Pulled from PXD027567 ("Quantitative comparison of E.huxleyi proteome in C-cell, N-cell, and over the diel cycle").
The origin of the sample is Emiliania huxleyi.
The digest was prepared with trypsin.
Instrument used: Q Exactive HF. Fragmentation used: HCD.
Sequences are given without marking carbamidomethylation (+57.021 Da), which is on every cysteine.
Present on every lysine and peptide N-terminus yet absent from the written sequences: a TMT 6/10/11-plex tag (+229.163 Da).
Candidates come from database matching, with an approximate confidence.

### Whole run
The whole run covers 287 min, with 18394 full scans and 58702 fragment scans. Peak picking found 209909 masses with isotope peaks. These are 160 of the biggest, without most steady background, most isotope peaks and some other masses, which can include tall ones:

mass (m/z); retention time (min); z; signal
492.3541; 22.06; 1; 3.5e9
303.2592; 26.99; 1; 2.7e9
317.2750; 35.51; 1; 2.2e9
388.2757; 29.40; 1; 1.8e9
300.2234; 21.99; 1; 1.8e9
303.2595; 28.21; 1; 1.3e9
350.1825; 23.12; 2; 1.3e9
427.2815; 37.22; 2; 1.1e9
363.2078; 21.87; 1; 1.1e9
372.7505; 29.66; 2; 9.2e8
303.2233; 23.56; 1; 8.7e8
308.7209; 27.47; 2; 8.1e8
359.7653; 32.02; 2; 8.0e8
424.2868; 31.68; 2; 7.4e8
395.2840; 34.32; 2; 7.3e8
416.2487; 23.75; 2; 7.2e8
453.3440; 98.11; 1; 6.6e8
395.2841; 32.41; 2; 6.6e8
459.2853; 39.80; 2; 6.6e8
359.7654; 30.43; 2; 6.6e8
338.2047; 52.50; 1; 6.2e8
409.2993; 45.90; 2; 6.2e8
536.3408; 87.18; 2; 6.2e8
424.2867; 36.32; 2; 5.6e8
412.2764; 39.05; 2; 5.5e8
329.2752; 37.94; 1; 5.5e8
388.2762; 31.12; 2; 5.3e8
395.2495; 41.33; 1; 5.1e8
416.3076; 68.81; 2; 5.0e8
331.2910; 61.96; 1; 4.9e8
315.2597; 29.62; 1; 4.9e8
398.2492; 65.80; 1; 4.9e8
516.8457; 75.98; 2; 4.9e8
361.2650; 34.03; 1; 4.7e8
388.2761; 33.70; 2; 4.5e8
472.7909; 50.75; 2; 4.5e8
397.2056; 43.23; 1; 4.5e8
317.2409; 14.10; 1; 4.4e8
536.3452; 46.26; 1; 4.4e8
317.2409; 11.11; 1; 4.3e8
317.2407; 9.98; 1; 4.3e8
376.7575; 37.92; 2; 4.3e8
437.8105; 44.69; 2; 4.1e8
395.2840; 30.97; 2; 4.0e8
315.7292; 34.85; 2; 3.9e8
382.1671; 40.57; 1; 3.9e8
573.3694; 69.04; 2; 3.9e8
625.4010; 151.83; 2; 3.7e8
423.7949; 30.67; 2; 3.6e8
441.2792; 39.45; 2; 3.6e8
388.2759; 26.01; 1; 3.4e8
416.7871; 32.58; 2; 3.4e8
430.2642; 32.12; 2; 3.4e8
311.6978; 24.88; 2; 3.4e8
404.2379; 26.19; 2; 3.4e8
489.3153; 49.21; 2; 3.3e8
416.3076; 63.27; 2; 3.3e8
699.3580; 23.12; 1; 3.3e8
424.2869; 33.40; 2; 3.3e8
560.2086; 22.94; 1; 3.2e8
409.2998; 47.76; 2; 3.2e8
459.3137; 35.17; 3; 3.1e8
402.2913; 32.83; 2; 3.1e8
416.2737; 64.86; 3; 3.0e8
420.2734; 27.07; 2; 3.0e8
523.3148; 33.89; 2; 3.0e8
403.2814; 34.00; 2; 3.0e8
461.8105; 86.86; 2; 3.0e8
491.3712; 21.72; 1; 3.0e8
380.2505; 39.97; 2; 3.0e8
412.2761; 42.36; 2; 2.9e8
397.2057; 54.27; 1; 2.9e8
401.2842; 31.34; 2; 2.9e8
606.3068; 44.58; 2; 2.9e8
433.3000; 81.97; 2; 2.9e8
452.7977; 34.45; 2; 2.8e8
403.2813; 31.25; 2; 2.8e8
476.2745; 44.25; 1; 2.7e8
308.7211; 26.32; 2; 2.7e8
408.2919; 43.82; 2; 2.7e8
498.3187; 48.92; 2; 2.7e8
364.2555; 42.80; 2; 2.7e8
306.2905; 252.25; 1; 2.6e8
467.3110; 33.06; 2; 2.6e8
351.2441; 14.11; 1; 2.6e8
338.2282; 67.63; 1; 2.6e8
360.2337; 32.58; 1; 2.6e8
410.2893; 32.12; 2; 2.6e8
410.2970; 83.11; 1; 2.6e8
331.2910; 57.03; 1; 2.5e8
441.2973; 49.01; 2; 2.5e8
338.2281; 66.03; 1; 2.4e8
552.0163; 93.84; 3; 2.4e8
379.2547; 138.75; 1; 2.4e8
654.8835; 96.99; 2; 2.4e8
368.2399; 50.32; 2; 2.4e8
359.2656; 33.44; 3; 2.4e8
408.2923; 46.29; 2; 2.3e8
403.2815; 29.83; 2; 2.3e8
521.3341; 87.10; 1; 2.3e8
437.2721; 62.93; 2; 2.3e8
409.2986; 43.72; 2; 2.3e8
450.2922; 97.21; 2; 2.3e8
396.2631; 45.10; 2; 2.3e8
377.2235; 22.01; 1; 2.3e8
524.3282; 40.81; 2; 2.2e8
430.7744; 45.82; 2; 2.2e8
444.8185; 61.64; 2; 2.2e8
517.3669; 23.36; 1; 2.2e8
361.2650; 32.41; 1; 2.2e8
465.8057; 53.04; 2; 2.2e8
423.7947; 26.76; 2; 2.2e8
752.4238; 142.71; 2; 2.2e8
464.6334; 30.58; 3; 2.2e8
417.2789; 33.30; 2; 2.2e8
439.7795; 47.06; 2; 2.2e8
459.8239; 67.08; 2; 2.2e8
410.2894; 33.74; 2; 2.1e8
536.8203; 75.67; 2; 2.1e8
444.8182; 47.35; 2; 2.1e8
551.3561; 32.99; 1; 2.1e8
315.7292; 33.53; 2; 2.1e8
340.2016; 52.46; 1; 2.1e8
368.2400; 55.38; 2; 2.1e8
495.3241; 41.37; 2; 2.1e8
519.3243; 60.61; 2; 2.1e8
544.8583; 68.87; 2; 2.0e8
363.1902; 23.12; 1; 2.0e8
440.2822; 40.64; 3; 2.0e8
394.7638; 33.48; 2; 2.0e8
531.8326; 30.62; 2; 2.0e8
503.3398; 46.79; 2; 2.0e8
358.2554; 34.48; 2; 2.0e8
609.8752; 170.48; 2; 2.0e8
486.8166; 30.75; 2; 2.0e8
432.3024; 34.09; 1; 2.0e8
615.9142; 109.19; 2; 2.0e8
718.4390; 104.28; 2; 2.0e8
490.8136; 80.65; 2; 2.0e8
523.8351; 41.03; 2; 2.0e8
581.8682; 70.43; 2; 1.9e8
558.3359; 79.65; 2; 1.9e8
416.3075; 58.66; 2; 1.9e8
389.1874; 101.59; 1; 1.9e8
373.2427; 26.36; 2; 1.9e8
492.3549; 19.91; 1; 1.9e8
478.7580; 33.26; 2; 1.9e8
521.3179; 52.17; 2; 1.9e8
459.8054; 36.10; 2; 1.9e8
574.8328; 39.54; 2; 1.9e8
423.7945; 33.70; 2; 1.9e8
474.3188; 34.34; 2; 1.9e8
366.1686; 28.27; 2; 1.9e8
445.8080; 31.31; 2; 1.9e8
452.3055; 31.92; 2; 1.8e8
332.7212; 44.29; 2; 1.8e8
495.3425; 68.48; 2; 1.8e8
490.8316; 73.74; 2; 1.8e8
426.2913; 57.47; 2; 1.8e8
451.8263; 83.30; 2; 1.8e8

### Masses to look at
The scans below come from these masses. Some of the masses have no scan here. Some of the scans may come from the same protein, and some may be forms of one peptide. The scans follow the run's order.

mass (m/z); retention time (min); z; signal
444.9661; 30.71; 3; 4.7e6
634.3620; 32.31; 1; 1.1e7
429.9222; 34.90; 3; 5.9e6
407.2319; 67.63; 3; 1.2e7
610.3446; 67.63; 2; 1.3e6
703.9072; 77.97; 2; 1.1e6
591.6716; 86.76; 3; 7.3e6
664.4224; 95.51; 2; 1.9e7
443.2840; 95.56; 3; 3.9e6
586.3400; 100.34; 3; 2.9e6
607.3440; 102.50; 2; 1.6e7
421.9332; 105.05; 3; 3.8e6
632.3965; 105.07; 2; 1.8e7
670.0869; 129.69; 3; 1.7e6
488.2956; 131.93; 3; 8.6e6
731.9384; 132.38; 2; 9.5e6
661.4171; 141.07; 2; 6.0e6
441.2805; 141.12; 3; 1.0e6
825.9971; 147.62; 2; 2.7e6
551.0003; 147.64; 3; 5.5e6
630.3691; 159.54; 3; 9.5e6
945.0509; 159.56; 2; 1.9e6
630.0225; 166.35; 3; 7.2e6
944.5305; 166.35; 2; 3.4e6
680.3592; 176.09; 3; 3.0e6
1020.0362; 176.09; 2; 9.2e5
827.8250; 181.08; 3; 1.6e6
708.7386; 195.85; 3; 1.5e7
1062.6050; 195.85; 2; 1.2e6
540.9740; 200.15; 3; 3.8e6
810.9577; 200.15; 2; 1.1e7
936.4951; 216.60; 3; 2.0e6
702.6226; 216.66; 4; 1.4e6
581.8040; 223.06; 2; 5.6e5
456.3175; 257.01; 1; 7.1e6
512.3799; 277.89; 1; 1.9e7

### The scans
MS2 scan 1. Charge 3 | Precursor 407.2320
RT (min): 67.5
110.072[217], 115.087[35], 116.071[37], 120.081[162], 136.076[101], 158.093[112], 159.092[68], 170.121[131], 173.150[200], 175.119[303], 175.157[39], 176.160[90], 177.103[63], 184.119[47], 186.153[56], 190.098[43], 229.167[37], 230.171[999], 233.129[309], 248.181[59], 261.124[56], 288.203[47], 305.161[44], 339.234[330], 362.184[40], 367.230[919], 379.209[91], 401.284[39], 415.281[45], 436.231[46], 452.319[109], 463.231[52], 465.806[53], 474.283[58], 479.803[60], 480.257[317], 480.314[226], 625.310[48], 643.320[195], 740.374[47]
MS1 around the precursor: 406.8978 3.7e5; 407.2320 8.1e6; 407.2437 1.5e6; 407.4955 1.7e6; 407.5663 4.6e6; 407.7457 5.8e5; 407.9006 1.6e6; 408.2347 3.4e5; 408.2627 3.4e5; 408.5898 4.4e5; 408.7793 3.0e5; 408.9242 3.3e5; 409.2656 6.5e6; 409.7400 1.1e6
Ions assigned: {"175.119": "y1", "379.209": "y3", "480.257": "y4", "643.320": "y5", "740.374": "y6", "367.230": "b1", "184.119": "b1^2+", "480.314": "b2", "158.093": "y1-17", "305.161": "y2-17", "362.184": "y3-17", "463.231": "y4-17", "625.310": "y5-18", "339.234": "a1", "452.319": "a2", "233.129": "int(PY-28)", "261.124": "int(PY)", "110.072": "Imm-H", "120.081": "Imm-F", "136.076": "Imm-Y", "230.171": "whole tag"}
First choice: HIPYTGFR
How sure: very strong

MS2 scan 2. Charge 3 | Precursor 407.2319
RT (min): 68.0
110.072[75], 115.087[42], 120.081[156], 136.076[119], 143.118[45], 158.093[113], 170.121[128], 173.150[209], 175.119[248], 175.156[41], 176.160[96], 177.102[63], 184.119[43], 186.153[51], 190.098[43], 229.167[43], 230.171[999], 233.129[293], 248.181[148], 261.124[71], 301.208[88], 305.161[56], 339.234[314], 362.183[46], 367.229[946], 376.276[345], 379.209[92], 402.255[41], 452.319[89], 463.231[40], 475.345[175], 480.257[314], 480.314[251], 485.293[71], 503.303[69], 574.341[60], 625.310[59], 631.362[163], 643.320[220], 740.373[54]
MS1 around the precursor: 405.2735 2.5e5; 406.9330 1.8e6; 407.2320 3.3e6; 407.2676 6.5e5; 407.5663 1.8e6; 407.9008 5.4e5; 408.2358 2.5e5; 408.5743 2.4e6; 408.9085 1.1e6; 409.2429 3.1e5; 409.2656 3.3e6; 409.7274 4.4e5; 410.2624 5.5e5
Same precursor as scan 1. Recurring here: scan 1's b1, b1^2+, b2, y1, y3, y4, y5 and y6.
Ions assigned: {"175.119": "y1", "379.209": "y3", "480.257": "y4", "643.320": "y5", "740.373": "y6", "367.229": "b1", "184.119": "b1^2+", "480.314": "b2", "158.093": "y1-17", "305.161": "y2-17", "362.183": "y3-17", "463.231": "y4-17", "625.310": "y5-18", "339.234": "a1", "452.319": "a2", "233.129": "int(PY-28)", "261.124": "int(PY)", "110.072": "Imm-H", "120.081": "Imm-F", "136.076": "Imm-Y", "230.171": "whole tag"}
First choice: HIPYTGFR
How sure: very strong

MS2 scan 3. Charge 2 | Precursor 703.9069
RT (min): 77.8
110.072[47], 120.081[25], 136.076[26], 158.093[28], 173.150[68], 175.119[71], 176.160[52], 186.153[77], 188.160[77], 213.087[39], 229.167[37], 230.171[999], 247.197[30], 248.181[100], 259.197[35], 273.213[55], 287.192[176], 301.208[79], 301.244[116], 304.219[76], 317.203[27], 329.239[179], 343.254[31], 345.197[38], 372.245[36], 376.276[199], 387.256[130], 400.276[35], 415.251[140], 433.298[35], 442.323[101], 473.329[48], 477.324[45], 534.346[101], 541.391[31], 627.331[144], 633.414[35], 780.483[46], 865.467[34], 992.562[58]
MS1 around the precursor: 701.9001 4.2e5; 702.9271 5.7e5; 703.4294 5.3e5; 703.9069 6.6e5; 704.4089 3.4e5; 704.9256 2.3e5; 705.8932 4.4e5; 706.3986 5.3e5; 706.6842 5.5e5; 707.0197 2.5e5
Ions assigned: {"376.276": "y1", "477.324": "y2", "534.346": "y3", "633.414": "y4", "780.483": "y5", "992.562": "y7", "287.192": "b1", "415.251": "b2", "627.331": "b4", "259.197": "a1", "387.256": "a2", "120.081": "Imm-F", "230.171": "whole tag"}
First choice: GQPDFVGTK
How sure: very strong

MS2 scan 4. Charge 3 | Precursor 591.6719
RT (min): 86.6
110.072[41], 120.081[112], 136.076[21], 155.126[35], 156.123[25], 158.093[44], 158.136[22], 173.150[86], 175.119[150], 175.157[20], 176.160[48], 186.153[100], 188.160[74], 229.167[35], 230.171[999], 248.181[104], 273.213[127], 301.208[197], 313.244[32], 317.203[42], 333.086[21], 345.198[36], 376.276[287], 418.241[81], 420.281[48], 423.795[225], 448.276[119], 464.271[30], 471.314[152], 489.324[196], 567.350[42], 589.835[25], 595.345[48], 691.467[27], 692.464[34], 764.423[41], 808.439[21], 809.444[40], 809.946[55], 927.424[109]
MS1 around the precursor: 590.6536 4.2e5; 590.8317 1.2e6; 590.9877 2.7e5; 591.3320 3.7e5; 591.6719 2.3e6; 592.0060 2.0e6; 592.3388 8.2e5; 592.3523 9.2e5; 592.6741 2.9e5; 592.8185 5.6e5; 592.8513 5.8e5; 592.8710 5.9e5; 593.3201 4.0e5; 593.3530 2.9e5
Ions assigned: {"376.276": "y1", "489.324": "y2", "423.795": "y3^2+", "589.835": "y6^2+", "301.208": "b1", "448.276": "b2", "595.345": "b3", "927.424": "b6", "471.314": "y2-18", "273.213": "a1", "420.281": "a2", "567.350": "a3", "333.086": "int(CGD)", "120.081": "Imm-F", "230.171": "whole tag"}
First choice: AFFCGDKP[+15.9949]K
How sure: strong

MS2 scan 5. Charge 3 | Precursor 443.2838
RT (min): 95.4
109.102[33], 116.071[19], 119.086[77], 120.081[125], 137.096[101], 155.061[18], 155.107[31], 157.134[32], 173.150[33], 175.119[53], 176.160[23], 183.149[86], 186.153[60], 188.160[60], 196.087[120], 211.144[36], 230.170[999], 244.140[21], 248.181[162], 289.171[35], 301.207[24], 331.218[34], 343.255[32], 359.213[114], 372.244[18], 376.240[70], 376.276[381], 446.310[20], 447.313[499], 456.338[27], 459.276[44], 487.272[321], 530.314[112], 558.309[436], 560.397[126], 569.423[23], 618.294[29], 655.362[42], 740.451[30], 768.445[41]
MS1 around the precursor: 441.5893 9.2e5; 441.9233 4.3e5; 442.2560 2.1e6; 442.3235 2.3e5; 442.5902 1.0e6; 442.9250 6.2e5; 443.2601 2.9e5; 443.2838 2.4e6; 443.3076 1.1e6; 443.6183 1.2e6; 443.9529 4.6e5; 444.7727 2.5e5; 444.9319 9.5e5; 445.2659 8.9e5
Ions assigned: {"376.276": "y1", "447.313": "y2", "560.397": "y3", "359.213": "b1", "487.272": "b2", "558.309": "b3", "655.362": "b4", "768.445": "b5", "331.218": "a1", "459.276": "a2", "530.314": "a3", "740.451": "a5", "183.149": "int(PL-28)", "211.144": "int(PL)", "230.170": "whole tag"}
First choice: EQAPLLAK
How sure: very strong

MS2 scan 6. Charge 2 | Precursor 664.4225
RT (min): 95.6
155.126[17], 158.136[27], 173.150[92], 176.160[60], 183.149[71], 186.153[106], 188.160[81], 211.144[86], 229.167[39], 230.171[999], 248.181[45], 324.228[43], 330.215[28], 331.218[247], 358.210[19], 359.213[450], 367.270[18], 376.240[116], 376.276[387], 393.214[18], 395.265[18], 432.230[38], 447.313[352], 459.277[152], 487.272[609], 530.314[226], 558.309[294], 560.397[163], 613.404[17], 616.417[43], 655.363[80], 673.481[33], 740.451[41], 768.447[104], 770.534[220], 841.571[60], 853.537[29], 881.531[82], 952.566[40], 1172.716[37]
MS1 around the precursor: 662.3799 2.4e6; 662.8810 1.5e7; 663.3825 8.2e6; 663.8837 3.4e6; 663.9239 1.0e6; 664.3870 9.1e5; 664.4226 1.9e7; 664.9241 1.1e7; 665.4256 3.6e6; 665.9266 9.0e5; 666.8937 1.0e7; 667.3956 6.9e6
Same neutral mass as scan 5, at another charge and at about the same time. The peaks in common include that scan's b1, b2, b3, b4, b5, y1, y2 and y3.
Ions assigned: {"376.276": "y1", "447.313": "y2", "560.397": "y3", "673.481": "y4", "770.534": "y5", "841.571": "y6", "359.213": "b1", "487.272": "b2", "558.309": "b3", "655.363": "b4", "768.447": "b5", "881.531": "b6", "952.566": "b7", "331.218": "a1", "459.277": "a2", "530.314": "a3", "740.451": "a5", "853.537": "a6", "183.149": "int(PL-28)", "211.144": "int(PL)", "324.228": "int(PLL)", "395.265": "int(APLL)", "230.171": "whole tag"}
First choice: EQAPLLAK
How sure: very strong

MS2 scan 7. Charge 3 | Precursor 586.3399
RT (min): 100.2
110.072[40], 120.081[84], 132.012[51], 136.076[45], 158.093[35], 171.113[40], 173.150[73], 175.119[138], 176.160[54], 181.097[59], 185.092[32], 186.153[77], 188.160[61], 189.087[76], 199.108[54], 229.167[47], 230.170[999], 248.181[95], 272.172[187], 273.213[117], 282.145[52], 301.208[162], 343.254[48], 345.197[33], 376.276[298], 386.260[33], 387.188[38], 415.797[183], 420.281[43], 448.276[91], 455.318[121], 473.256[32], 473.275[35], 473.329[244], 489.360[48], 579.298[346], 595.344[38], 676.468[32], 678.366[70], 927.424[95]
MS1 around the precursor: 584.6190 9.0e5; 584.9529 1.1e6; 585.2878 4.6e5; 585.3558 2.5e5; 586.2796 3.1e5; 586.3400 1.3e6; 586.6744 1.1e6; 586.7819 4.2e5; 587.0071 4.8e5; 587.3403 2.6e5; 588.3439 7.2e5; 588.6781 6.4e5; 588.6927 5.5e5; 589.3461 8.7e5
Relative to scan 4, this peptide measures about 16.00 Da lighter. Recurring here: that scan's b1, b2, b3, b6 and y1. Shifted by that mass, divided by the ion's charge: that scan's y2 to 473.329, y3^2+ to 415.797.
Ions assigned: {"376.276": "y1", "473.329": "y2", "415.797": "y3^2+", "301.208": "b1", "448.276": "b2", "595.344": "b3", "927.424": "b6", "455.318": "y2-18", "273.213": "a1", "420.281": "a2", "120.081": "Imm-F", "230.170": "whole tag"}
First choice: AFFCGDKPK
How sure: very strong

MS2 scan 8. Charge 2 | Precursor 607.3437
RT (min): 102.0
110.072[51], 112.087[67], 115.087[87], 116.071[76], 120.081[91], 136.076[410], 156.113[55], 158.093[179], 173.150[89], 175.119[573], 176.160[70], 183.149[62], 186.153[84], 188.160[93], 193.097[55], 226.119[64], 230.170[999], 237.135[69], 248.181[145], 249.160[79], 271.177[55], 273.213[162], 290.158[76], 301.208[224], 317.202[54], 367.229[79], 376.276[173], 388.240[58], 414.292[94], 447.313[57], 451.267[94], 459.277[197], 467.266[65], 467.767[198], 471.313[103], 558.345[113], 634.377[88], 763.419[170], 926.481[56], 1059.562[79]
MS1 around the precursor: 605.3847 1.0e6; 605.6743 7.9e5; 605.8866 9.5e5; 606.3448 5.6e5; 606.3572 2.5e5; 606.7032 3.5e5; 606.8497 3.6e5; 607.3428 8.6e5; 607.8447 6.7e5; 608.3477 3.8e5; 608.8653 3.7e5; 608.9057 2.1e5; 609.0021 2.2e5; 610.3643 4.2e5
Ions assigned: {"175.119": "y1", "451.267": "y3", "301.208": "b1", "414.292": "b2", "471.313": "b3", "634.377": "b4", "763.419": "b5", "926.481": "b6", "158.093": "y1-17", "271.177": "y2-17", "273.213": "a1", "112.087": "Imm-R-17", "136.076": "Imm-Y", "230.170": "whole tag"}
First choice: AIGYEYIR
How sure: very strong

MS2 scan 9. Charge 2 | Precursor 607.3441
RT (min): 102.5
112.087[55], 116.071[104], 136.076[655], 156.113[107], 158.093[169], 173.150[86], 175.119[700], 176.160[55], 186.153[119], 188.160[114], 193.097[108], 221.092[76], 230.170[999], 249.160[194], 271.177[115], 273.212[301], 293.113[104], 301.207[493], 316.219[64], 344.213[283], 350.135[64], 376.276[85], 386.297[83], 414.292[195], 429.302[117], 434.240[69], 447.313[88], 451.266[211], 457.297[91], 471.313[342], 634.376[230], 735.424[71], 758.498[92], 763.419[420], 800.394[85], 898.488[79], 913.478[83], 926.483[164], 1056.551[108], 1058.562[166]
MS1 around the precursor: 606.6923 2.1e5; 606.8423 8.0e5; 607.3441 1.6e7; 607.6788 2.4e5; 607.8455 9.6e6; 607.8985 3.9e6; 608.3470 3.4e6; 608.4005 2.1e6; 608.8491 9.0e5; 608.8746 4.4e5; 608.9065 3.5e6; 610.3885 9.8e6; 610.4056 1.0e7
The same precursor as scan 8. The peaks in common include scan 8's b1, b2, b3, b4, b5, b6, y1 and y3.
Ions assigned: {"175.119": "y1", "451.266": "y3", "800.394": "y6", "913.478": "y7", "301.207": "b1", "414.292": "b2", "471.313": "b3", "634.376": "b4", "763.419": "b5", "926.483": "b6", "158.093": "y1-17", "271.177": "y2-17", "434.240": "y3-17", "273.212": "a1", "386.297": "a2", "735.424": "a5", "898.488": "a6", "193.097": "int(GY-28)", "221.092": "int(GY)", "293.113": "int(YE)", "350.135": "int(GYE)", "112.087": "Imm-R-17", "136.076": "Imm-Y", "230.170": "whole tag"}
First choice: AIGYEYIR
How sure: very strong

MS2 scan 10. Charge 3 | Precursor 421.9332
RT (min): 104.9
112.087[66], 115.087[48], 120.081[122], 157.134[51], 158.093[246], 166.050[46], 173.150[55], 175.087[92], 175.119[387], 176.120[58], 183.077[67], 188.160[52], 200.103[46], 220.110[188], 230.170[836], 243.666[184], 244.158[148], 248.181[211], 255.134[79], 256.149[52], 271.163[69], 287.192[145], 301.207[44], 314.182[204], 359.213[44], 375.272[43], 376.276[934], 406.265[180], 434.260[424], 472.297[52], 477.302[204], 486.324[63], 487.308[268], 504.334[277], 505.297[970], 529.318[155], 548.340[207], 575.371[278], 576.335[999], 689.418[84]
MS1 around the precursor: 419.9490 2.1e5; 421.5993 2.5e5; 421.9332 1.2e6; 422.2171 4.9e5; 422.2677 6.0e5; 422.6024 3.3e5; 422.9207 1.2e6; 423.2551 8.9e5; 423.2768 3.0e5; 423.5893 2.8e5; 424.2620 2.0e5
Ions assigned: {"376.276": "y1", "504.334": "y2", "575.371": "y3", "287.192": "b1", "434.260": "b2", "505.297": "b3", "576.335": "b4", "689.418": "b5", "486.324": "y2-18", "487.308": "y2-17", "244.158": "y2-17^2+", "406.265": "a2", "477.302": "a3", "548.340": "a4", "200.103": "int(AQ)", "120.081": "Imm-F", "230.170": "whole tag"}
First choice: GFAAIAQK
How sure: very strong

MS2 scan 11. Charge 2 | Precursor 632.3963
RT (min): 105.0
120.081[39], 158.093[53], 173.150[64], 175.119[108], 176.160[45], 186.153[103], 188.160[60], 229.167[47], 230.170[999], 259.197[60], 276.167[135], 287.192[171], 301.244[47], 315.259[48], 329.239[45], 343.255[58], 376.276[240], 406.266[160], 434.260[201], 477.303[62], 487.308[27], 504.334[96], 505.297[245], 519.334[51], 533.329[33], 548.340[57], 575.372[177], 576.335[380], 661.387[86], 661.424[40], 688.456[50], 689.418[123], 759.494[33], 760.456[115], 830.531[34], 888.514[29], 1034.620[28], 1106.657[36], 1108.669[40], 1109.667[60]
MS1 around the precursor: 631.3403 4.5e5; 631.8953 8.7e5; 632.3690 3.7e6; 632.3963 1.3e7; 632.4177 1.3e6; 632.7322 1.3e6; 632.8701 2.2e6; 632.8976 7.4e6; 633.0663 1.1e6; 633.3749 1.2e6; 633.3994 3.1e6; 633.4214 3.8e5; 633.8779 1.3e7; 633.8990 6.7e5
Same neutral mass as scan 10, at another charge and at about the same time. The peaks in common include that scan's b1, b2, b3, b4, b5, y1, y2 and y3.
Ions assigned: {"376.276": "y1", "504.334": "y2", "575.372": "y3", "688.456": "y4", "759.494": "y5", "830.531": "y6", "287.192": "b1", "434.260": "b2", "505.297": "b3", "576.335": "b4", "689.418": "b5", "760.456": "b6", "888.514": "b7", "487.308": "y2-17", "259.197": "a1", "406.266": "a2", "477.303": "a3", "548.340": "a4", "661.424": "a5", "120.081": "Imm-F", "230.170": "whole tag"}
First choice: GFAAIAQK
How sure: very strong

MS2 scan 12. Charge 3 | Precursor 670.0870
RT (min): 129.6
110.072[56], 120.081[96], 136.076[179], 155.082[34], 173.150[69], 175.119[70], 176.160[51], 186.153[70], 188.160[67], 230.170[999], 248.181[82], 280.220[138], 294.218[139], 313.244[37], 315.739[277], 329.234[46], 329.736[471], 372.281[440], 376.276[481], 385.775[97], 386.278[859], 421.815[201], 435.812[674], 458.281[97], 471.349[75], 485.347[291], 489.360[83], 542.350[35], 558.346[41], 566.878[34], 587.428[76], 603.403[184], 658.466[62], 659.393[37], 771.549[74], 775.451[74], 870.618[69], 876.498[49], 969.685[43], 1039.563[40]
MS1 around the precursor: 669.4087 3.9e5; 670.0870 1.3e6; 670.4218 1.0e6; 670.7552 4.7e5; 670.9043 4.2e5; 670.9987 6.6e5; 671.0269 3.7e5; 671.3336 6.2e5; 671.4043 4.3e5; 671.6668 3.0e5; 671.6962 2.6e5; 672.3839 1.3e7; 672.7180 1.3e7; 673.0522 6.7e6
Ions assigned: {"376.276": "y1", "489.360": "y2", "603.403": "y3", "775.451": "y5", "876.498": "y6", "1039.563": "y7", "587.428": "b1", "294.218": "b1^2+", "658.466": "b2", "329.736": "b2^2+", "771.549": "b3", "386.278": "b3^2+", "870.618": "b4", "435.812": "b4^2+", "969.685": "b5", "485.347": "b5^2+", "566.878": "b6^2+", "471.349": "y2-18", "136.076": "Imm-Y", "230.170": "whole tag"}
First choice: KAIVVYTGDNLK
How sure: very strong

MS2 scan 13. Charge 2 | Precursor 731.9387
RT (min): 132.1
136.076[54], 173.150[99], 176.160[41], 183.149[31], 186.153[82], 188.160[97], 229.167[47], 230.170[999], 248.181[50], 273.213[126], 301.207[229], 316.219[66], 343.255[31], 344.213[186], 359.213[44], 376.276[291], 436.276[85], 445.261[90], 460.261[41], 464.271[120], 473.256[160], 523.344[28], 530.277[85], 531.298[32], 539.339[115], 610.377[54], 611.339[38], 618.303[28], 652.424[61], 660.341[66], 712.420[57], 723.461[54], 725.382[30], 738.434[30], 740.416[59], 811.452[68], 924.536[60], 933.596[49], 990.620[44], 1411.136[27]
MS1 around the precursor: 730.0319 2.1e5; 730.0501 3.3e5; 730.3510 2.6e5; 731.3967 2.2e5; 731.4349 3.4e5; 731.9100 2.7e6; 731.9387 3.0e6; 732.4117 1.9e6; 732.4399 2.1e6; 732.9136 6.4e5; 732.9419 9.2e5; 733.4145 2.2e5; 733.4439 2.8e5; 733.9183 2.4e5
Ions assigned: {"376.276": "y1", "539.339": "y2", "652.424": "y3", "723.461": "y4", "933.596": "y6", "990.620": "y7", "344.213": "b1", "473.256": "b2", "530.277": "b3", "740.416": "b5", "811.452": "b6", "924.536": "b7", "316.219": "a1", "445.261": "a2", "712.420": "a5", "136.076": "Imm-Y", "230.170": "whole tag"}
First choice: NEGPLALYK
How sure: very strong

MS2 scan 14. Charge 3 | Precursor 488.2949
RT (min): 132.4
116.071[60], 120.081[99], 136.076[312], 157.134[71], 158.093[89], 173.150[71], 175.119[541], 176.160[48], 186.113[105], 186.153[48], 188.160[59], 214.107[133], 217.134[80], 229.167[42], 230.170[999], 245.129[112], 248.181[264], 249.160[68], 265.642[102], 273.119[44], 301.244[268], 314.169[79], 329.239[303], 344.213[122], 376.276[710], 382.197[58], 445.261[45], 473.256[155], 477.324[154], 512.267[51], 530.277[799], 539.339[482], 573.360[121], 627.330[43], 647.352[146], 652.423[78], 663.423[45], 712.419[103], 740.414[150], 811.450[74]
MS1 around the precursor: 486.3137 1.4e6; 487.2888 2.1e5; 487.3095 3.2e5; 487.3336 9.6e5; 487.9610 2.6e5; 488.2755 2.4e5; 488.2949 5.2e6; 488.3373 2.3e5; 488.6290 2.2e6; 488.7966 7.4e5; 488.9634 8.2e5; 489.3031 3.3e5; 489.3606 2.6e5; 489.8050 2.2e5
The same neutral mass as scan 13, in a different charge state and at about the same time. Recurring here: that scan's b1, b2, b3, b5, b6, y1, y2 and y3.
Ions assigned: {"376.276": "y1", "539.339": "y2", "652.423": "y3", "344.213": "b1", "473.256": "b2", "530.277": "b3", "627.330": "b4", "740.414": "b5", "811.450": "b6", "512.267": "b3-18", "445.261": "a2", "712.419": "a5", "136.076": "Imm-Y", "230.170": "whole tag"}
First choice: NEGPLALYK
How sure: very strong

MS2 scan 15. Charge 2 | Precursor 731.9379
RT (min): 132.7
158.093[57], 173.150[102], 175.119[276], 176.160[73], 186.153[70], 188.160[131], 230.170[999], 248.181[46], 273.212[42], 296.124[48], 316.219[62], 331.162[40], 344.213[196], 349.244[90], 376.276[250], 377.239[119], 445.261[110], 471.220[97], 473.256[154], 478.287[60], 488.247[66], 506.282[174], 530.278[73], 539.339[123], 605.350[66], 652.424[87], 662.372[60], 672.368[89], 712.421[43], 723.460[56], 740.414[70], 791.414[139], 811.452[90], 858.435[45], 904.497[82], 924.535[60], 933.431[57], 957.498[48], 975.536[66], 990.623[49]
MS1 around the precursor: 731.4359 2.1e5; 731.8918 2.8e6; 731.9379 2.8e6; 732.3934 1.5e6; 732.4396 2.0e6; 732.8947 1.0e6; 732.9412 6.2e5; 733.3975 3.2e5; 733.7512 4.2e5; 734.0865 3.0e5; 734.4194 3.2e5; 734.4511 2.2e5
The same precursor as scan 13. Recurring here: that scan's b5, b6, b7, y1, y2, y3, y4 and y7.
Ions assigned: {"376.276": "y1", "539.339": "y2", "652.424": "y3", "723.460": "y4", "990.623": "y7", "344.213": "b1", "473.256": "b2", "530.278": "b3", "740.414": "b5", "811.452": "b6", "924.535": "b7", "316.219": "a1", "445.261": "a2", "712.421": "a5", "230.170": "whole tag"}
First choice: NEGPLALYK
How sure: very strong
Apparently also in the isolation window: FEVGELAPSER [z=2] - y1 175.119, y4 488.247, b2 506.282, b3 605.350, b4 662.372, y6 672.368, b5 791.414, y8 858.435, b6 904.497, y9 957.498, b7 975.536

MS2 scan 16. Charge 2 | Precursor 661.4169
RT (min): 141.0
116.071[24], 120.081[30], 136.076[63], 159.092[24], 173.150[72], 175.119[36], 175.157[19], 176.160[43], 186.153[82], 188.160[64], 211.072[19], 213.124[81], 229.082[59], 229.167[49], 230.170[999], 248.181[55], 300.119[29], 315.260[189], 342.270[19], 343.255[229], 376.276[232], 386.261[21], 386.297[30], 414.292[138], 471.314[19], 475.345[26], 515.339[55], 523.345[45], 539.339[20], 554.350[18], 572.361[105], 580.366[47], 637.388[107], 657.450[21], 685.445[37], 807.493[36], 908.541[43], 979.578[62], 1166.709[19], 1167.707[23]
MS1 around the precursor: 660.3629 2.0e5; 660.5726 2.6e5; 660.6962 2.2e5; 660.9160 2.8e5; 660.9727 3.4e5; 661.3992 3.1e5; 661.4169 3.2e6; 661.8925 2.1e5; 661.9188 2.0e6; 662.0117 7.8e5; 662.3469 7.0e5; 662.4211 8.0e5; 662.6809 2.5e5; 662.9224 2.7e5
Ions assigned: {"376.276": "y1", "523.345": "y2", "580.366": "y3", "637.388": "y4", "807.493": "y6", "908.541": "y7", "979.578": "y8", "343.255": "b1", "414.292": "b2", "515.339": "b3", "572.361": "b4", "685.445": "b5", "554.350": "b4-18", "315.260": "a1", "386.297": "a2", "657.450": "a5", "120.081": "Imm-F", "230.170": "whole tag"}
First choice: IATGIGGFK
How sure: very strong

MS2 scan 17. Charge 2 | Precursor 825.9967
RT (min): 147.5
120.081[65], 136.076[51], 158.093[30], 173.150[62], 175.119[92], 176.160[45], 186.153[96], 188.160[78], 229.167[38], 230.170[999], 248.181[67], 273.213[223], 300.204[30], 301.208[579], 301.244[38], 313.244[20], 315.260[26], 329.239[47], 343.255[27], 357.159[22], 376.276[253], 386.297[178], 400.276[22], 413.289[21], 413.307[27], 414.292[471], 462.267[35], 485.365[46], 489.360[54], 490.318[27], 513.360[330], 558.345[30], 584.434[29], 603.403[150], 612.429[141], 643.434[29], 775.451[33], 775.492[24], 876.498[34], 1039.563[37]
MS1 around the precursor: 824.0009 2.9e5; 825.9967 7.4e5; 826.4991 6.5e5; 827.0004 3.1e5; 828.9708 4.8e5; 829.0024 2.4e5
Compared with scan 12, this peptide measures about 357.26 Da lighter. The peaks in common include that scan's y1, y2, y3, y5, y6 and y7. Moved by the same mass: scan 12's b2 to 301.208 (b1 here), b3 to 414.292 (b2 here), b4 to 513.360 (b3 here), b5 to 612.429 (b4 here).
Ions assigned: {"376.276": "y1", "489.360": "y2", "603.403": "y3", "775.451": "y5", "876.498": "y6", "1039.563": "y7", "301.208": "b1", "414.292": "b2", "513.360": "b3", "612.429": "b4", "775.492": "b5", "273.213": "a1", "386.297": "a2", "485.365": "a3", "584.434": "a4", "136.076": "Imm-Y", "230.170": "whole tag"}
First choice: AIVVYTGDNLK
How sure: very strong

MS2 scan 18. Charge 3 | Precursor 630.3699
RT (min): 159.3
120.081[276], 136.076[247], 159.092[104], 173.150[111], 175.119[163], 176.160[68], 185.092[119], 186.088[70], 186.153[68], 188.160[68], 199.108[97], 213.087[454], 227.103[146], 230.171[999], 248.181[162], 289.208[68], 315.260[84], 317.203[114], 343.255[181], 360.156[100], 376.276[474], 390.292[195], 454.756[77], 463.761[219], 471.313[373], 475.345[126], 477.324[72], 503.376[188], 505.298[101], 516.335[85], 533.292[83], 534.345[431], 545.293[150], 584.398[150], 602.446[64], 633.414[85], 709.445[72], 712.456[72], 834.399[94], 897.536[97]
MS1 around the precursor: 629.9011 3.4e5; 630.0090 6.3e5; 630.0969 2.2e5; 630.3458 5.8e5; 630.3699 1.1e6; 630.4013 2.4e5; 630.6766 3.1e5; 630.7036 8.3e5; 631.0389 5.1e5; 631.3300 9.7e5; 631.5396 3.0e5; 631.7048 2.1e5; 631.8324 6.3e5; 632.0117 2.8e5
Compared with scan 3, this peptide measures about 482.29 Da heavier. Shared peaks include that scan's y1, y2, y3 and y4. Moved by the same mass: that scan's b2 to 897.536 (b6 here).
Ions assigned: {"376.276": "y1", "477.324": "y2", "534.345": "y3", "633.414": "y4", "343.255": "b1", "471.313": "b2", "584.398": "b3", "712.456": "b4", "897.536": "b6", "516.335": "y3-18", "315.260": "a1", "360.156": "int(PDF)", "120.081": "Imm-F", "230.171": "whole tag"}
First choice: LQLQGQPDFVGTK
How sure: very strong

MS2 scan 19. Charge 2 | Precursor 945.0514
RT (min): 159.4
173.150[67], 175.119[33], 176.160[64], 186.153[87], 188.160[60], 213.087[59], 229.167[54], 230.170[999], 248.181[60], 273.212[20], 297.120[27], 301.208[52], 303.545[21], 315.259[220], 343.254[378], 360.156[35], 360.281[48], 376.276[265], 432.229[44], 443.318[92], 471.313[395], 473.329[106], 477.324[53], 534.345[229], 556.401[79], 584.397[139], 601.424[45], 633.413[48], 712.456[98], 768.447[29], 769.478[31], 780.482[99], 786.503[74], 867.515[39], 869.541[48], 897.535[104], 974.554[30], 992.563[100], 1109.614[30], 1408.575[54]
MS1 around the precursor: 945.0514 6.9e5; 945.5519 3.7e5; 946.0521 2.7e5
The same neutral mass as scan 18, at another charge and at about the same time. The peaks in common include scan 18's b2, b3, b4, b6, y1, y2, y3 and y4.
Ions assigned: {"376.276": "y1", "477.324": "y2", "534.345": "y3", "633.413": "y4", "780.482": "y5", "992.563": "y7", "343.254": "b1", "471.313": "b2", "584.397": "b3", "712.456": "b4", "769.478": "b5", "897.535": "b6", "1109.614": "b8", "974.554": "y7-18", "315.259": "a1", "443.318": "a2", "556.401": "a3", "869.541": "a6", "213.087": "int(PD)", "360.156": "int(PDF)", "230.170": "whole tag"}
First choice: LQLQGQPDFVGTK
How sure: very strong

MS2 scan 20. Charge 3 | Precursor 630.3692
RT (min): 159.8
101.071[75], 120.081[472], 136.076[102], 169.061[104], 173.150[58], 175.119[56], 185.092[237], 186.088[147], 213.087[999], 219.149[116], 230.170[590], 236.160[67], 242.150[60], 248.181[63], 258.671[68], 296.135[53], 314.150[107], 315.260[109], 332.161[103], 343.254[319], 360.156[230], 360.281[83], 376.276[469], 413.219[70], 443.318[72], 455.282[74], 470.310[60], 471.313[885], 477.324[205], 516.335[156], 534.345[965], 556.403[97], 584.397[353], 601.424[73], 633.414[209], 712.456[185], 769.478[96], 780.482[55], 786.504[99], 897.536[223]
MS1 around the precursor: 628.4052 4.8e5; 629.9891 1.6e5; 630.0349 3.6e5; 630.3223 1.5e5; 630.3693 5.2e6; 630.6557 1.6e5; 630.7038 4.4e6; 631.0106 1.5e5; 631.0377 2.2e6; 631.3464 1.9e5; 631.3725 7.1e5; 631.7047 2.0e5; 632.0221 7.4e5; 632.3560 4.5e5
The same precursor as scan 18. The peaks in common include scan 18's b2, b3, b4, b6, y1, y2, y3 and y4.
Ions assigned: {"376.276": "y1", "477.324": "y2", "534.345": "y3", "633.414": "y4", "780.482": "y5", "343.254": "b1", "471.313": "b2", "584.397": "b3", "712.456": "b4", "769.478": "b5", "897.536": "b6", "516.335": "y3-18", "258.671": "y3-18^2+", "315.260": "a1", "443.318": "a2", "556.403": "a3", "185.092": "int(PD-28)", "186.088": "int(QG)", "213.087": "int(PD)", "242.150": "int(QL)", "360.156": "int(PDF)", "101.071": "Imm-Q", "120.081": "Imm-F", "230.170": "whole tag"}
First choice: LQLQGQPDFVGTK
How sure: very strong

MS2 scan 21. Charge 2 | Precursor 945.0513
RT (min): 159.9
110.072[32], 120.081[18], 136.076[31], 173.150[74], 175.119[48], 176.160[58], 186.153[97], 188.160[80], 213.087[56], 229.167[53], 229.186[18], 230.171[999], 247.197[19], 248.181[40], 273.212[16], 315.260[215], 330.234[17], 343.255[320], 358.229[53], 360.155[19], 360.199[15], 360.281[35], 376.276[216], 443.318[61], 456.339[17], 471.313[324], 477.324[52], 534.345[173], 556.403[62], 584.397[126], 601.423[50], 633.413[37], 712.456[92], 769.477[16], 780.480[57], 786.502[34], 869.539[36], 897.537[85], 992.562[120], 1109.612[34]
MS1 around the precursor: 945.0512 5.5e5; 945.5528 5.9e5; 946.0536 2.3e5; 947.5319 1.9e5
The same neutral mass as scan 18, in a different charge state. Shared peaks include that scan's b2, b3, b4, b6, y1, y2, y3 and y4.
Ions assigned: {"376.276": "y1", "477.324": "y2", "534.345": "y3", "633.413": "y4", "780.480": "y5", "992.562": "y7", "343.255": "b1", "471.313": "b2", "584.397": "b3", "712.456": "b4", "769.477": "b5", "897.537": "b6", "1109.612": "b8", "315.260": "a1", "443.318": "a2", "556.403": "a3", "869.539": "a6", "213.087": "int(PD)", "360.155": "int(PDF)", "120.081": "Imm-F", "230.171": "whole tag"}
First choice: LQLQGQPDFVGTK
How sure: very strong

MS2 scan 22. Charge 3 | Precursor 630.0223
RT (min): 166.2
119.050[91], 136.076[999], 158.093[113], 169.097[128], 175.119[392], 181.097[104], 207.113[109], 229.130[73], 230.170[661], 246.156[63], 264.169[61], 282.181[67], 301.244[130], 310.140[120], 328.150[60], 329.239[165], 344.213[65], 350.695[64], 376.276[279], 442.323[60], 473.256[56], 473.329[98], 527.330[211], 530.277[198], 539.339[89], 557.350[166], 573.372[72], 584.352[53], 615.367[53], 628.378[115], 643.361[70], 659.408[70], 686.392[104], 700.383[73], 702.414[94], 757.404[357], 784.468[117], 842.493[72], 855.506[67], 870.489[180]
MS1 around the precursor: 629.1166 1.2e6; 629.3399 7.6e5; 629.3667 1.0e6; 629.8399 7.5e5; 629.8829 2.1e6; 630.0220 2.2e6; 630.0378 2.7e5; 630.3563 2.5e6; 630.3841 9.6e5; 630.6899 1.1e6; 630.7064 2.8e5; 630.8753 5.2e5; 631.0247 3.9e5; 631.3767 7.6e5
Ions assigned: {"175.119": "y1", "246.156": "y2", "527.330": "y5", "264.169": "y5^2+", "628.378": "y6", "784.468": "y8", "855.506": "y9", "344.213": "b1", "473.256": "b2", "530.277": "b3", "643.361": "b4", "700.383": "b5", "757.404": "b6", "870.489": "b7", "158.093": "y1-17", "229.130": "y2-17", "615.367": "a4", "842.493": "a7", "169.097": "int(PA)", "282.181": "int(PAI)", "136.076": "Imm-Y", "230.170": "whole tag"}
First choice: NEGIGGLYAGVTPAIAR
How sure: very strong

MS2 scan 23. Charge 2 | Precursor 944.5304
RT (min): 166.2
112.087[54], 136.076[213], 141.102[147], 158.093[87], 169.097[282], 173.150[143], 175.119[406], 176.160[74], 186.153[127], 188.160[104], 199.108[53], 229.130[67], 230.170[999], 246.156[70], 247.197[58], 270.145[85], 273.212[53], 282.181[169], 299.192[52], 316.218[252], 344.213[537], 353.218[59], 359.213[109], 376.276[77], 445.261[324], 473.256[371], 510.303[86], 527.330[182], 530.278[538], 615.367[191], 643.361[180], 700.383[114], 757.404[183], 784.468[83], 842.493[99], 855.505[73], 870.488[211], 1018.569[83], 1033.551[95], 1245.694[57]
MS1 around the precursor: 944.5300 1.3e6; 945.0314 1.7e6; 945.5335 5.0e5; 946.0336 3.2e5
The same neutral mass as scan 22, at another charge and at about the same time. Recurring here: scan 22's b5, b6, b7, y1, y2, y5, y8 and y9.
Ions assigned: {"175.119": "y1", "246.156": "y2", "527.330": "y5", "784.468": "y8", "855.505": "y9", "1018.569": "y10", "1245.694": "y13", "344.213": "b1", "473.256": "b2", "530.278": "b3", "643.361": "b4", "700.383": "b5", "757.404": "b6", "870.488": "b7", "1033.551": "b8", "158.093": "y1-17", "229.130": "y2-17", "510.303": "y5-17", "316.218": "a1", "445.261": "a2", "615.367": "a4", "842.493": "a7", "141.102": "int(PA-28)", "169.097": "int(PA)", "199.108": "int(TP)", "270.145": "int(TPA)", "282.181": "int(PAI)", "353.218": "int(PAIA)", "112.087": "Imm-R-17", "136.076": "Imm-Y", "230.170": "whole tag"}
First choice: NEGIGGLYAGVTPAIAR
How sure: very strong

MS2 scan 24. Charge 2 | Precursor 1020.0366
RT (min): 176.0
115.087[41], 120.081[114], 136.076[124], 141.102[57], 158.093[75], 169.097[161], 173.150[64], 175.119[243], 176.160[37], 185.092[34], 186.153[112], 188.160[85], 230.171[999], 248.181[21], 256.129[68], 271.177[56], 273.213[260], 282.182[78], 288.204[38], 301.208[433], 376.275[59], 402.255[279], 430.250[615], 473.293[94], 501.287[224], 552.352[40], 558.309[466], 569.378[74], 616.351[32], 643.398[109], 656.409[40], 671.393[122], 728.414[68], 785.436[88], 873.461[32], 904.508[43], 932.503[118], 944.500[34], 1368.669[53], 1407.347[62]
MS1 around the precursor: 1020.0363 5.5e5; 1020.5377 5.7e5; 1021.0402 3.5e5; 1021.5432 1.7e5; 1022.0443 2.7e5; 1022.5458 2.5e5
Ions assigned: {"175.119": "y1", "288.204": "y2", "569.378": "y5", "656.409": "y6", "873.461": "y8", "944.500": "y9", "1368.669": "y13", "301.208": "b1", "430.250": "b2", "501.287": "b3", "558.309": "b4", "671.393": "b5", "728.414": "b6", "785.436": "b7", "932.503": "b8", "158.093": "y1-17", "271.177": "y2-17", "552.352": "y5-17", "273.213": "a1", "402.255": "a2", "473.293": "a3", "643.398": "a5", "904.508": "a8", "141.102": "int(PA-28)", "169.097": "int(PA)", "185.092": "int(SP)", "256.129": "int(SPA)", "282.182": "int(PAI)", "120.081": "Imm-F", "136.076": "Imm-Y", "230.171": "whole tag"}
First choice: AEAGIGGFYAGCSPAILR
How sure: very strong

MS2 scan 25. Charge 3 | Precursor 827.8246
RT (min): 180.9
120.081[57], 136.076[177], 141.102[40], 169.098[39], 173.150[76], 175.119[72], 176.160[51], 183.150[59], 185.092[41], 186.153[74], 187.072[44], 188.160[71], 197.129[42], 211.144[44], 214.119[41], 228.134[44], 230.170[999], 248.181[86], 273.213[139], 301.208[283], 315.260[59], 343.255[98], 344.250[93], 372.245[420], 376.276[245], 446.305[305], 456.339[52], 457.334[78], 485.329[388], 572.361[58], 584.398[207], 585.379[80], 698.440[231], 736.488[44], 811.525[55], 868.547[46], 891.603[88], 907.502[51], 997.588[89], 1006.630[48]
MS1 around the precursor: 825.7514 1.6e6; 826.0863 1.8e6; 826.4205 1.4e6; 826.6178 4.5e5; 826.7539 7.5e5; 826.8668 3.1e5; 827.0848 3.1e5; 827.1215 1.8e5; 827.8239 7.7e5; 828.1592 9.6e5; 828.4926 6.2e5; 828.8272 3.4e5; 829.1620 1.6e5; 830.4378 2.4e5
Ions assigned: {"376.276": "y1", "891.603": "y4", "446.305": "y4^2+", "1006.630": "y5", "301.208": "b1", "372.245": "b2", "485.329": "b3", "584.398": "b4", "698.440": "b5", "811.525": "b6", "868.547": "b7", "997.588": "b8", "273.213": "a1", "344.250": "a2", "457.334": "a3", "187.072": "int(GE)", "214.119": "int(VN)", "228.134": "int(NL)", "136.076": "Imm-Y", "230.170": "whole tag"}
First choice: AALVNLGELTTYDSAKK
How sure: very strong

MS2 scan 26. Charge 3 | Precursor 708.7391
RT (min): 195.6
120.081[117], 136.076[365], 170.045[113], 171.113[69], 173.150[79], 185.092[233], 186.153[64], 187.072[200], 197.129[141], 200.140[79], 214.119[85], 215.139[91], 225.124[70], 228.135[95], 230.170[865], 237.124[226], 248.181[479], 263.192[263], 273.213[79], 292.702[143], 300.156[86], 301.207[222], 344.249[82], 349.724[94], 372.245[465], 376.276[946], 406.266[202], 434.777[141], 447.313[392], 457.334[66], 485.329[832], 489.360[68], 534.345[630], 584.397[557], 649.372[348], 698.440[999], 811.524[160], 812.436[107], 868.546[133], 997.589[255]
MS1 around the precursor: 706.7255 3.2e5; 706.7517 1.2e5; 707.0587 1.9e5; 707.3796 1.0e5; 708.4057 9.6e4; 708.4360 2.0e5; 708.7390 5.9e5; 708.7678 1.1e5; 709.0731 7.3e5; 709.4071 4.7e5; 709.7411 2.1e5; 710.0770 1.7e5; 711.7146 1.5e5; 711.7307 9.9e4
Relative to scan 25, this peptide measures about 357.26 Da lighter. The peaks in common include that scan's b2, b3, b4, b5, b6, b7, b8 and y1. Moved by the same mass: scan 25's y4 to 534.345 (y3 here), y5 to 649.372 (y4 here).
Ions assigned: {"376.276": "y1", "447.313": "y2", "534.345": "y3", "649.372": "y4", "812.436": "y5", "301.207": "b1", "372.245": "b2", "485.329": "b3", "584.397": "b4", "698.440": "b5", "811.524": "b6", "868.546": "b7", "997.589": "b8", "273.213": "a1", "344.249": "a2", "457.334": "a3", "171.113": "int(LG)", "187.072": "int(GE)", "197.129": "int(LT-18)", "200.140": "int(NL-28)", "214.119": "int(VN)", "215.139": "int(LT)", "228.135": "int(NL)", "300.156": "int(LGE)", "136.076": "Imm-Y", "230.170": "whole tag"}
First choice: AALVNLGELTTYDSAK
How sure: very strong

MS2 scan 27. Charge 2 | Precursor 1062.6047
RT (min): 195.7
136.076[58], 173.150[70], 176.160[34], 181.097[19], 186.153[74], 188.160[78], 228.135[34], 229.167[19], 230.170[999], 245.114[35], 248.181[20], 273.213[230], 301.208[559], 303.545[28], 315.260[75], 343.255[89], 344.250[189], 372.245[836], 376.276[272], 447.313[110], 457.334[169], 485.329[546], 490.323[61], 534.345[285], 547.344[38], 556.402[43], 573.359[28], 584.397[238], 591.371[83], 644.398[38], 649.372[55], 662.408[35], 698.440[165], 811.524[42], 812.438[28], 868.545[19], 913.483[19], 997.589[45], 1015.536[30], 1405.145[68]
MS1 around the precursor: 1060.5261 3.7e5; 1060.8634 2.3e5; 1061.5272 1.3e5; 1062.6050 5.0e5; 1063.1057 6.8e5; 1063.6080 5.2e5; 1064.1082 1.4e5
Same neutral mass as scan 26, in a different charge state and at about the same time. Shared peaks include that scan's b6, b7, b8, y1, y2, y3, y4 and y5.
Ions assigned: {"376.276": "y1", "447.313": "y2", "534.345": "y3", "649.372": "y4", "812.438": "y5", "913.483": "y6", "301.208": "b1", "372.245": "b2", "485.329": "b3", "584.397": "b4", "698.440": "b5", "811.524": "b6", "868.545": "b7", "997.589": "b8", "273.213": "a1", "344.250": "a2", "457.334": "a3", "556.402": "a4", "228.135": "int(NL)", "136.076": "Imm-Y", "230.170": "whole tag"}
First choice: AALVNLGELTTYDSAK
How sure: very strong

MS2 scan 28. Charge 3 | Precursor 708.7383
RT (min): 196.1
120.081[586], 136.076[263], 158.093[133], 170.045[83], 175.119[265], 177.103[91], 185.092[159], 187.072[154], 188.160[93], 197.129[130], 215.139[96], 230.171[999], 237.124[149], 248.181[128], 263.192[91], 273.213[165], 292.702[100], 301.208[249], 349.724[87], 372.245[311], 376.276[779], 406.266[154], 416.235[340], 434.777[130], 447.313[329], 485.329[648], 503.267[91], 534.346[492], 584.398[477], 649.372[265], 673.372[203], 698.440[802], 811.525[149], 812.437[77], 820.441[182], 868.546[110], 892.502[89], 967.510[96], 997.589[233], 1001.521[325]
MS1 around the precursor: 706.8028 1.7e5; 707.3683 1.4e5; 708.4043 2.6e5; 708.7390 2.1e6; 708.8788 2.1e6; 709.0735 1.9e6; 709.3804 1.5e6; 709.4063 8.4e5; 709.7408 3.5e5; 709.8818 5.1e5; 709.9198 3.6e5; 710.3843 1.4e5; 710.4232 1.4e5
The same neutral mass as scan 27, at another charge and at about the same time. Recurring here: that scan's b6, b7, b8, y1, y2, y3, y4 and y5.
Ions assigned: {"376.276": "y1", "447.313": "y2", "534.346": "y3", "649.372": "y4", "812.437": "y5", "820.441": "y13^2+", "301.208": "b1", "372.245": "b2", "485.329": "b3", "584.398": "b4", "698.440": "b5", "811.525": "b6", "868.546": "b7", "997.589": "b8", "273.213": "a1", "187.072": "int(GE)", "197.129": "int(LT-18)", "215.139": "int(LT)", "136.076": "Imm-Y", "230.171": "whole tag"}
First choice: AALVNLGELTTYDSAK
How sure: very strong

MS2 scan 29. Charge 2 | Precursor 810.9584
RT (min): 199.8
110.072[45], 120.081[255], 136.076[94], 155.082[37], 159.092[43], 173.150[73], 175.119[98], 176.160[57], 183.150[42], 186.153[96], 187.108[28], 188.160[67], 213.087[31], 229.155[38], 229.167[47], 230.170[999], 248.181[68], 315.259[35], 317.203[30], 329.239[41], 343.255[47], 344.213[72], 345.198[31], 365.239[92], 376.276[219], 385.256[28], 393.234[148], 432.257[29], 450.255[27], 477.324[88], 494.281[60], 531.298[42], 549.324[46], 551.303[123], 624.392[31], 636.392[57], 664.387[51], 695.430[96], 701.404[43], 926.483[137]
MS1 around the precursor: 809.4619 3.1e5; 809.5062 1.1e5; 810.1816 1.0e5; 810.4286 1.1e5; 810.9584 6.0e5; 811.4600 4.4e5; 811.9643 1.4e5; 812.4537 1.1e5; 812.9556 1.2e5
Ions assigned: {"376.276": "y1", "477.324": "y2", "624.392": "y3", "695.430": "y4", "393.234": "b1", "494.281": "b2", "551.303": "b3", "664.387": "b4", "926.483": "b6", "365.239": "a1", "636.392": "a4", "120.081": "Imm-F", "136.076": "Imm-Y", "230.170": "whole tag"}
First choice: YTGLFDAFTK
How sure: very strong

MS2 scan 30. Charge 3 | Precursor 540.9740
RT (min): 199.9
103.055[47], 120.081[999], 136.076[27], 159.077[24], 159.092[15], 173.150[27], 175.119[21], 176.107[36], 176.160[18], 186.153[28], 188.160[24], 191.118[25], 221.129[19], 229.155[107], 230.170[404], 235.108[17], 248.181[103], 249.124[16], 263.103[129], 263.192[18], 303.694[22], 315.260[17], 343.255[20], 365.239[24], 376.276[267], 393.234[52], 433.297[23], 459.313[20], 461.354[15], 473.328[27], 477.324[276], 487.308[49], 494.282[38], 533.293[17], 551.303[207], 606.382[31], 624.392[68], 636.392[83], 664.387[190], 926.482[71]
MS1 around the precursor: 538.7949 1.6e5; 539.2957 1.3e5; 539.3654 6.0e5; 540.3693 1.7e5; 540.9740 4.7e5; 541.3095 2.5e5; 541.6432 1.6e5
The same neutral mass as scan 29, at another charge and at about the same time. The peaks in common include that scan's b1, b2, b3, b4, b6, y1, y2 and y3.
Ions assigned: {"376.276": "y1", "477.324": "y2", "624.392": "y3", "393.234": "b1", "494.282": "b2", "551.303": "b3", "664.387": "b4", "926.482": "b6", "459.313": "y2-18", "606.382": "y3-18", "303.694": "y3-18^2+", "533.293": "b3-18", "365.239": "a1", "636.392": "a4", "159.077": "int(TG)", "221.129": "int(FT-28)", "235.108": "int(FD-28)", "249.124": "int(FT)", "263.103": "int(FD)", "120.081": "Imm-F", "136.076": "Imm-Y", "230.170": "whole tag"}
First choice: YTGLFDAFTK
How sure: very strong

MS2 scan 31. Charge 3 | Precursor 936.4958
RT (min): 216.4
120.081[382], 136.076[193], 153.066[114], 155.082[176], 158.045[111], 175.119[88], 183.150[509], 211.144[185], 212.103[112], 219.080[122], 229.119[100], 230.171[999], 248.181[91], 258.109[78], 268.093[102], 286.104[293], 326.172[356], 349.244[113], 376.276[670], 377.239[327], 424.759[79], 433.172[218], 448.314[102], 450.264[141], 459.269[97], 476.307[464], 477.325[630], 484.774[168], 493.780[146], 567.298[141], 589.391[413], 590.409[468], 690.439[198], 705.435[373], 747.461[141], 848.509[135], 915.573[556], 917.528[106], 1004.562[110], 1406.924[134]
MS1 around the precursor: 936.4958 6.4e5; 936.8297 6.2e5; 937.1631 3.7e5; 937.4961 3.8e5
Ions assigned: {"376.276": "y1", "477.325": "y2", "590.409": "y3", "705.435": "y4", "915.573": "y6", "377.239": "b1", "476.307": "b2", "589.391": "b3", "690.439": "b4", "747.461": "b5", "848.509": "b6", "917.528": "b7-18", "1004.562": "b8-18", "349.244": "a1", "448.314": "a2", "183.150": "int(PI-28)", "211.144": "int(PI)", "219.080": "int(M[+15.9949]A)", "229.119": "int(ID)", "258.109": "int(AEG)", "326.172": "int(PID)", "120.081": "Imm-F", "230.171": "whole tag"}
First choice: FVLTGTSSM[+15.9949]M[+15.9949]AEGATFPIDITK
How sure: very strong

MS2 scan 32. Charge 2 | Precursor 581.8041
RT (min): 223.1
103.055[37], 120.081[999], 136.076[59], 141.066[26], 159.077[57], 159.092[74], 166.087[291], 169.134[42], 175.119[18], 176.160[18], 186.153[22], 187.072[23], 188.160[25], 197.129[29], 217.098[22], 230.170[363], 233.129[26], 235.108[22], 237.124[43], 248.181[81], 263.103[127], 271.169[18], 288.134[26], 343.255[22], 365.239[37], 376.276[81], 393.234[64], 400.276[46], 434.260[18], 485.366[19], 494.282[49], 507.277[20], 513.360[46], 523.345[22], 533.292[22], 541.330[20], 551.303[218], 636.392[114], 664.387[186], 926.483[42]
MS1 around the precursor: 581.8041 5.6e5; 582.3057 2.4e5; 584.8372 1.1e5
Compared with scan 30, this peptide measures about 458.31 Da lighter. Recurring here: that scan's b1, b2, b3, b4 and b6. Moved by the same mass: scan 30's y3 to 166.087 (y1 here).
Ions assigned: {"166.087": "y1", "237.124": "y2", "393.234": "b1", "494.282": "b2", "551.303": "b3", "664.387": "b4", "926.483": "b6", "533.292": "b3-18", "365.239": "a1", "636.392": "a4", "141.066": "int(TG-18)", "159.077": "int(TG)", "187.072": "int(DA)", "235.108": "int(FD-28)", "263.103": "int(FD)", "120.081": "Imm-F", "136.076": "Imm-Y", "230.170": "whole tag"}
First choice: YTGLFDAF
How sure: very strong

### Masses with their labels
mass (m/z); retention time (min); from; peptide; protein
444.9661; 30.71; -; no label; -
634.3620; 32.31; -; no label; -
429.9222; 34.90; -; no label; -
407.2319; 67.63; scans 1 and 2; HIPYTGFR; Mitochondrial carrier protein (R1BUP9)
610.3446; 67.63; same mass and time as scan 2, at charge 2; HIPYTGFR; Mitochondrial carrier protein (R1BUP9)
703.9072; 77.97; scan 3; GQPDFVGTK; Mitochondrial carrier protein (R1BUP9)
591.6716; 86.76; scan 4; AFFCGDKP[+15.9949]K; Mitochondrial carrier protein (R1BUP9)
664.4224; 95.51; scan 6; EQAPLLAK; Mitochondrial carrier protein (R1BUP9)
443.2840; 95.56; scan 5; EQAPLLAK; Mitochondrial carrier protein (R1BUP9)
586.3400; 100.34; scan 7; AFFCGDKPK; Mitochondrial carrier protein (R1BUP9)
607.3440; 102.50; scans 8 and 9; AIGYEYIR; Mitochondrial carrier protein (R1BUP9)
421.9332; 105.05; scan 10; GFAAIAQK; Mitochondrial carrier protein (R1BUP9)
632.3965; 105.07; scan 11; GFAAIAQK; Mitochondrial carrier protein (R1BUP9)
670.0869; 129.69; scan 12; KAIVVYTGDNLK; Mitochondrial carrier protein (R1BUP9)
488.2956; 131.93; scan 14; NEGPLALYK; Mitochondrial carrier protein (R1BUP9)
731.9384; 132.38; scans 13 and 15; NEGPLALYK; Mitochondrial carrier protein (R1BUP9)
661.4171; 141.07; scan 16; IATGIGGFK; Mitochondrial carrier protein (R1BUP9)
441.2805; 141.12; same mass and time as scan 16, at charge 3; IATGIGGFK; Mitochondrial carrier protein (R1BUP9)
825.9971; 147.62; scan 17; AIVVYTGDNLK; Mitochondrial carrier protein (R1BUP9)
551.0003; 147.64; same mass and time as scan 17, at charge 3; AIVVYTGDNLK; Mitochondrial carrier protein (R1BUP9)
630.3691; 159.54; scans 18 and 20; LQLQGQPDFVGTK; Mitochondrial carrier protein (R1BUP9)
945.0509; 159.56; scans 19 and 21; LQLQGQPDFVGTK; Mitochondrial carrier protein (R1BUP9)
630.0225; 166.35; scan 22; NEGIGGLYAGVTPAIAR; Mitochondrial carrier protein (R1BUP9)
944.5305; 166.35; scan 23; NEGIGGLYAGVTPAIAR; Mitochondrial carrier protein (R1BUP9)
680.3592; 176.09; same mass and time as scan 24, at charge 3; AEAGIGGFYAGCSPAILR; Mitochondrial carrier protein (R1BUP9)
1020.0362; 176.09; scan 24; AEAGIGGFYAGCSPAILR; Mitochondrial carrier protein (R1BUP9)
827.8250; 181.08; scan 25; AALVNLGELTTYDSAKK; Mitochondrial carrier protein (R1BUP9)
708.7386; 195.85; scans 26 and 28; AALVNLGELTTYDSAK; Mitochondrial carrier protein (R1BUP9)
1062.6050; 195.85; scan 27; AALVNLGELTTYDSAK; Mitochondrial carrier protein (R1BUP9)
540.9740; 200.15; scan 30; YTGLFDAFTK; Mitochondrial carrier protein (R1BUP9)
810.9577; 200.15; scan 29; YTGLFDAFTK; Mitochondrial carrier protein (R1BUP9)
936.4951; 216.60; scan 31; FVLTGTSSM[+15.9949]M[+15.9949]AEGATFPIDITK; Mitochondrial carrier protein (R1BUP9)
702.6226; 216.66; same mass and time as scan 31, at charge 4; FVLTGTSSM[+15.9949]M[+15.9949]AEGATFPIDITK; Mitochondrial carrier protein (R1BUP9)
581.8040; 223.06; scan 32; YTGLFDAF; Mitochondrial carrier protein (R1BUP9)
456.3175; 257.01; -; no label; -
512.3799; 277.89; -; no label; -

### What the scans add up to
- Scans 1, 2, 3, 4, 5, 6, 7, 8, 9, 10, 11, 12, 13, 14, 15, 16, 17, 18, 19, 20, 21, 22, 23, 24, 25, 26, 27, 28, 29, 30, 31 and 32: 18 peptides of Mitochondrial carrier protein (EMIHUDRAFT_437063, R1BUP9). These scans cover residues 16-45, 48-60, 73-122, 164-173, 176-221, 274-282 and 307-315 of its 315 residues.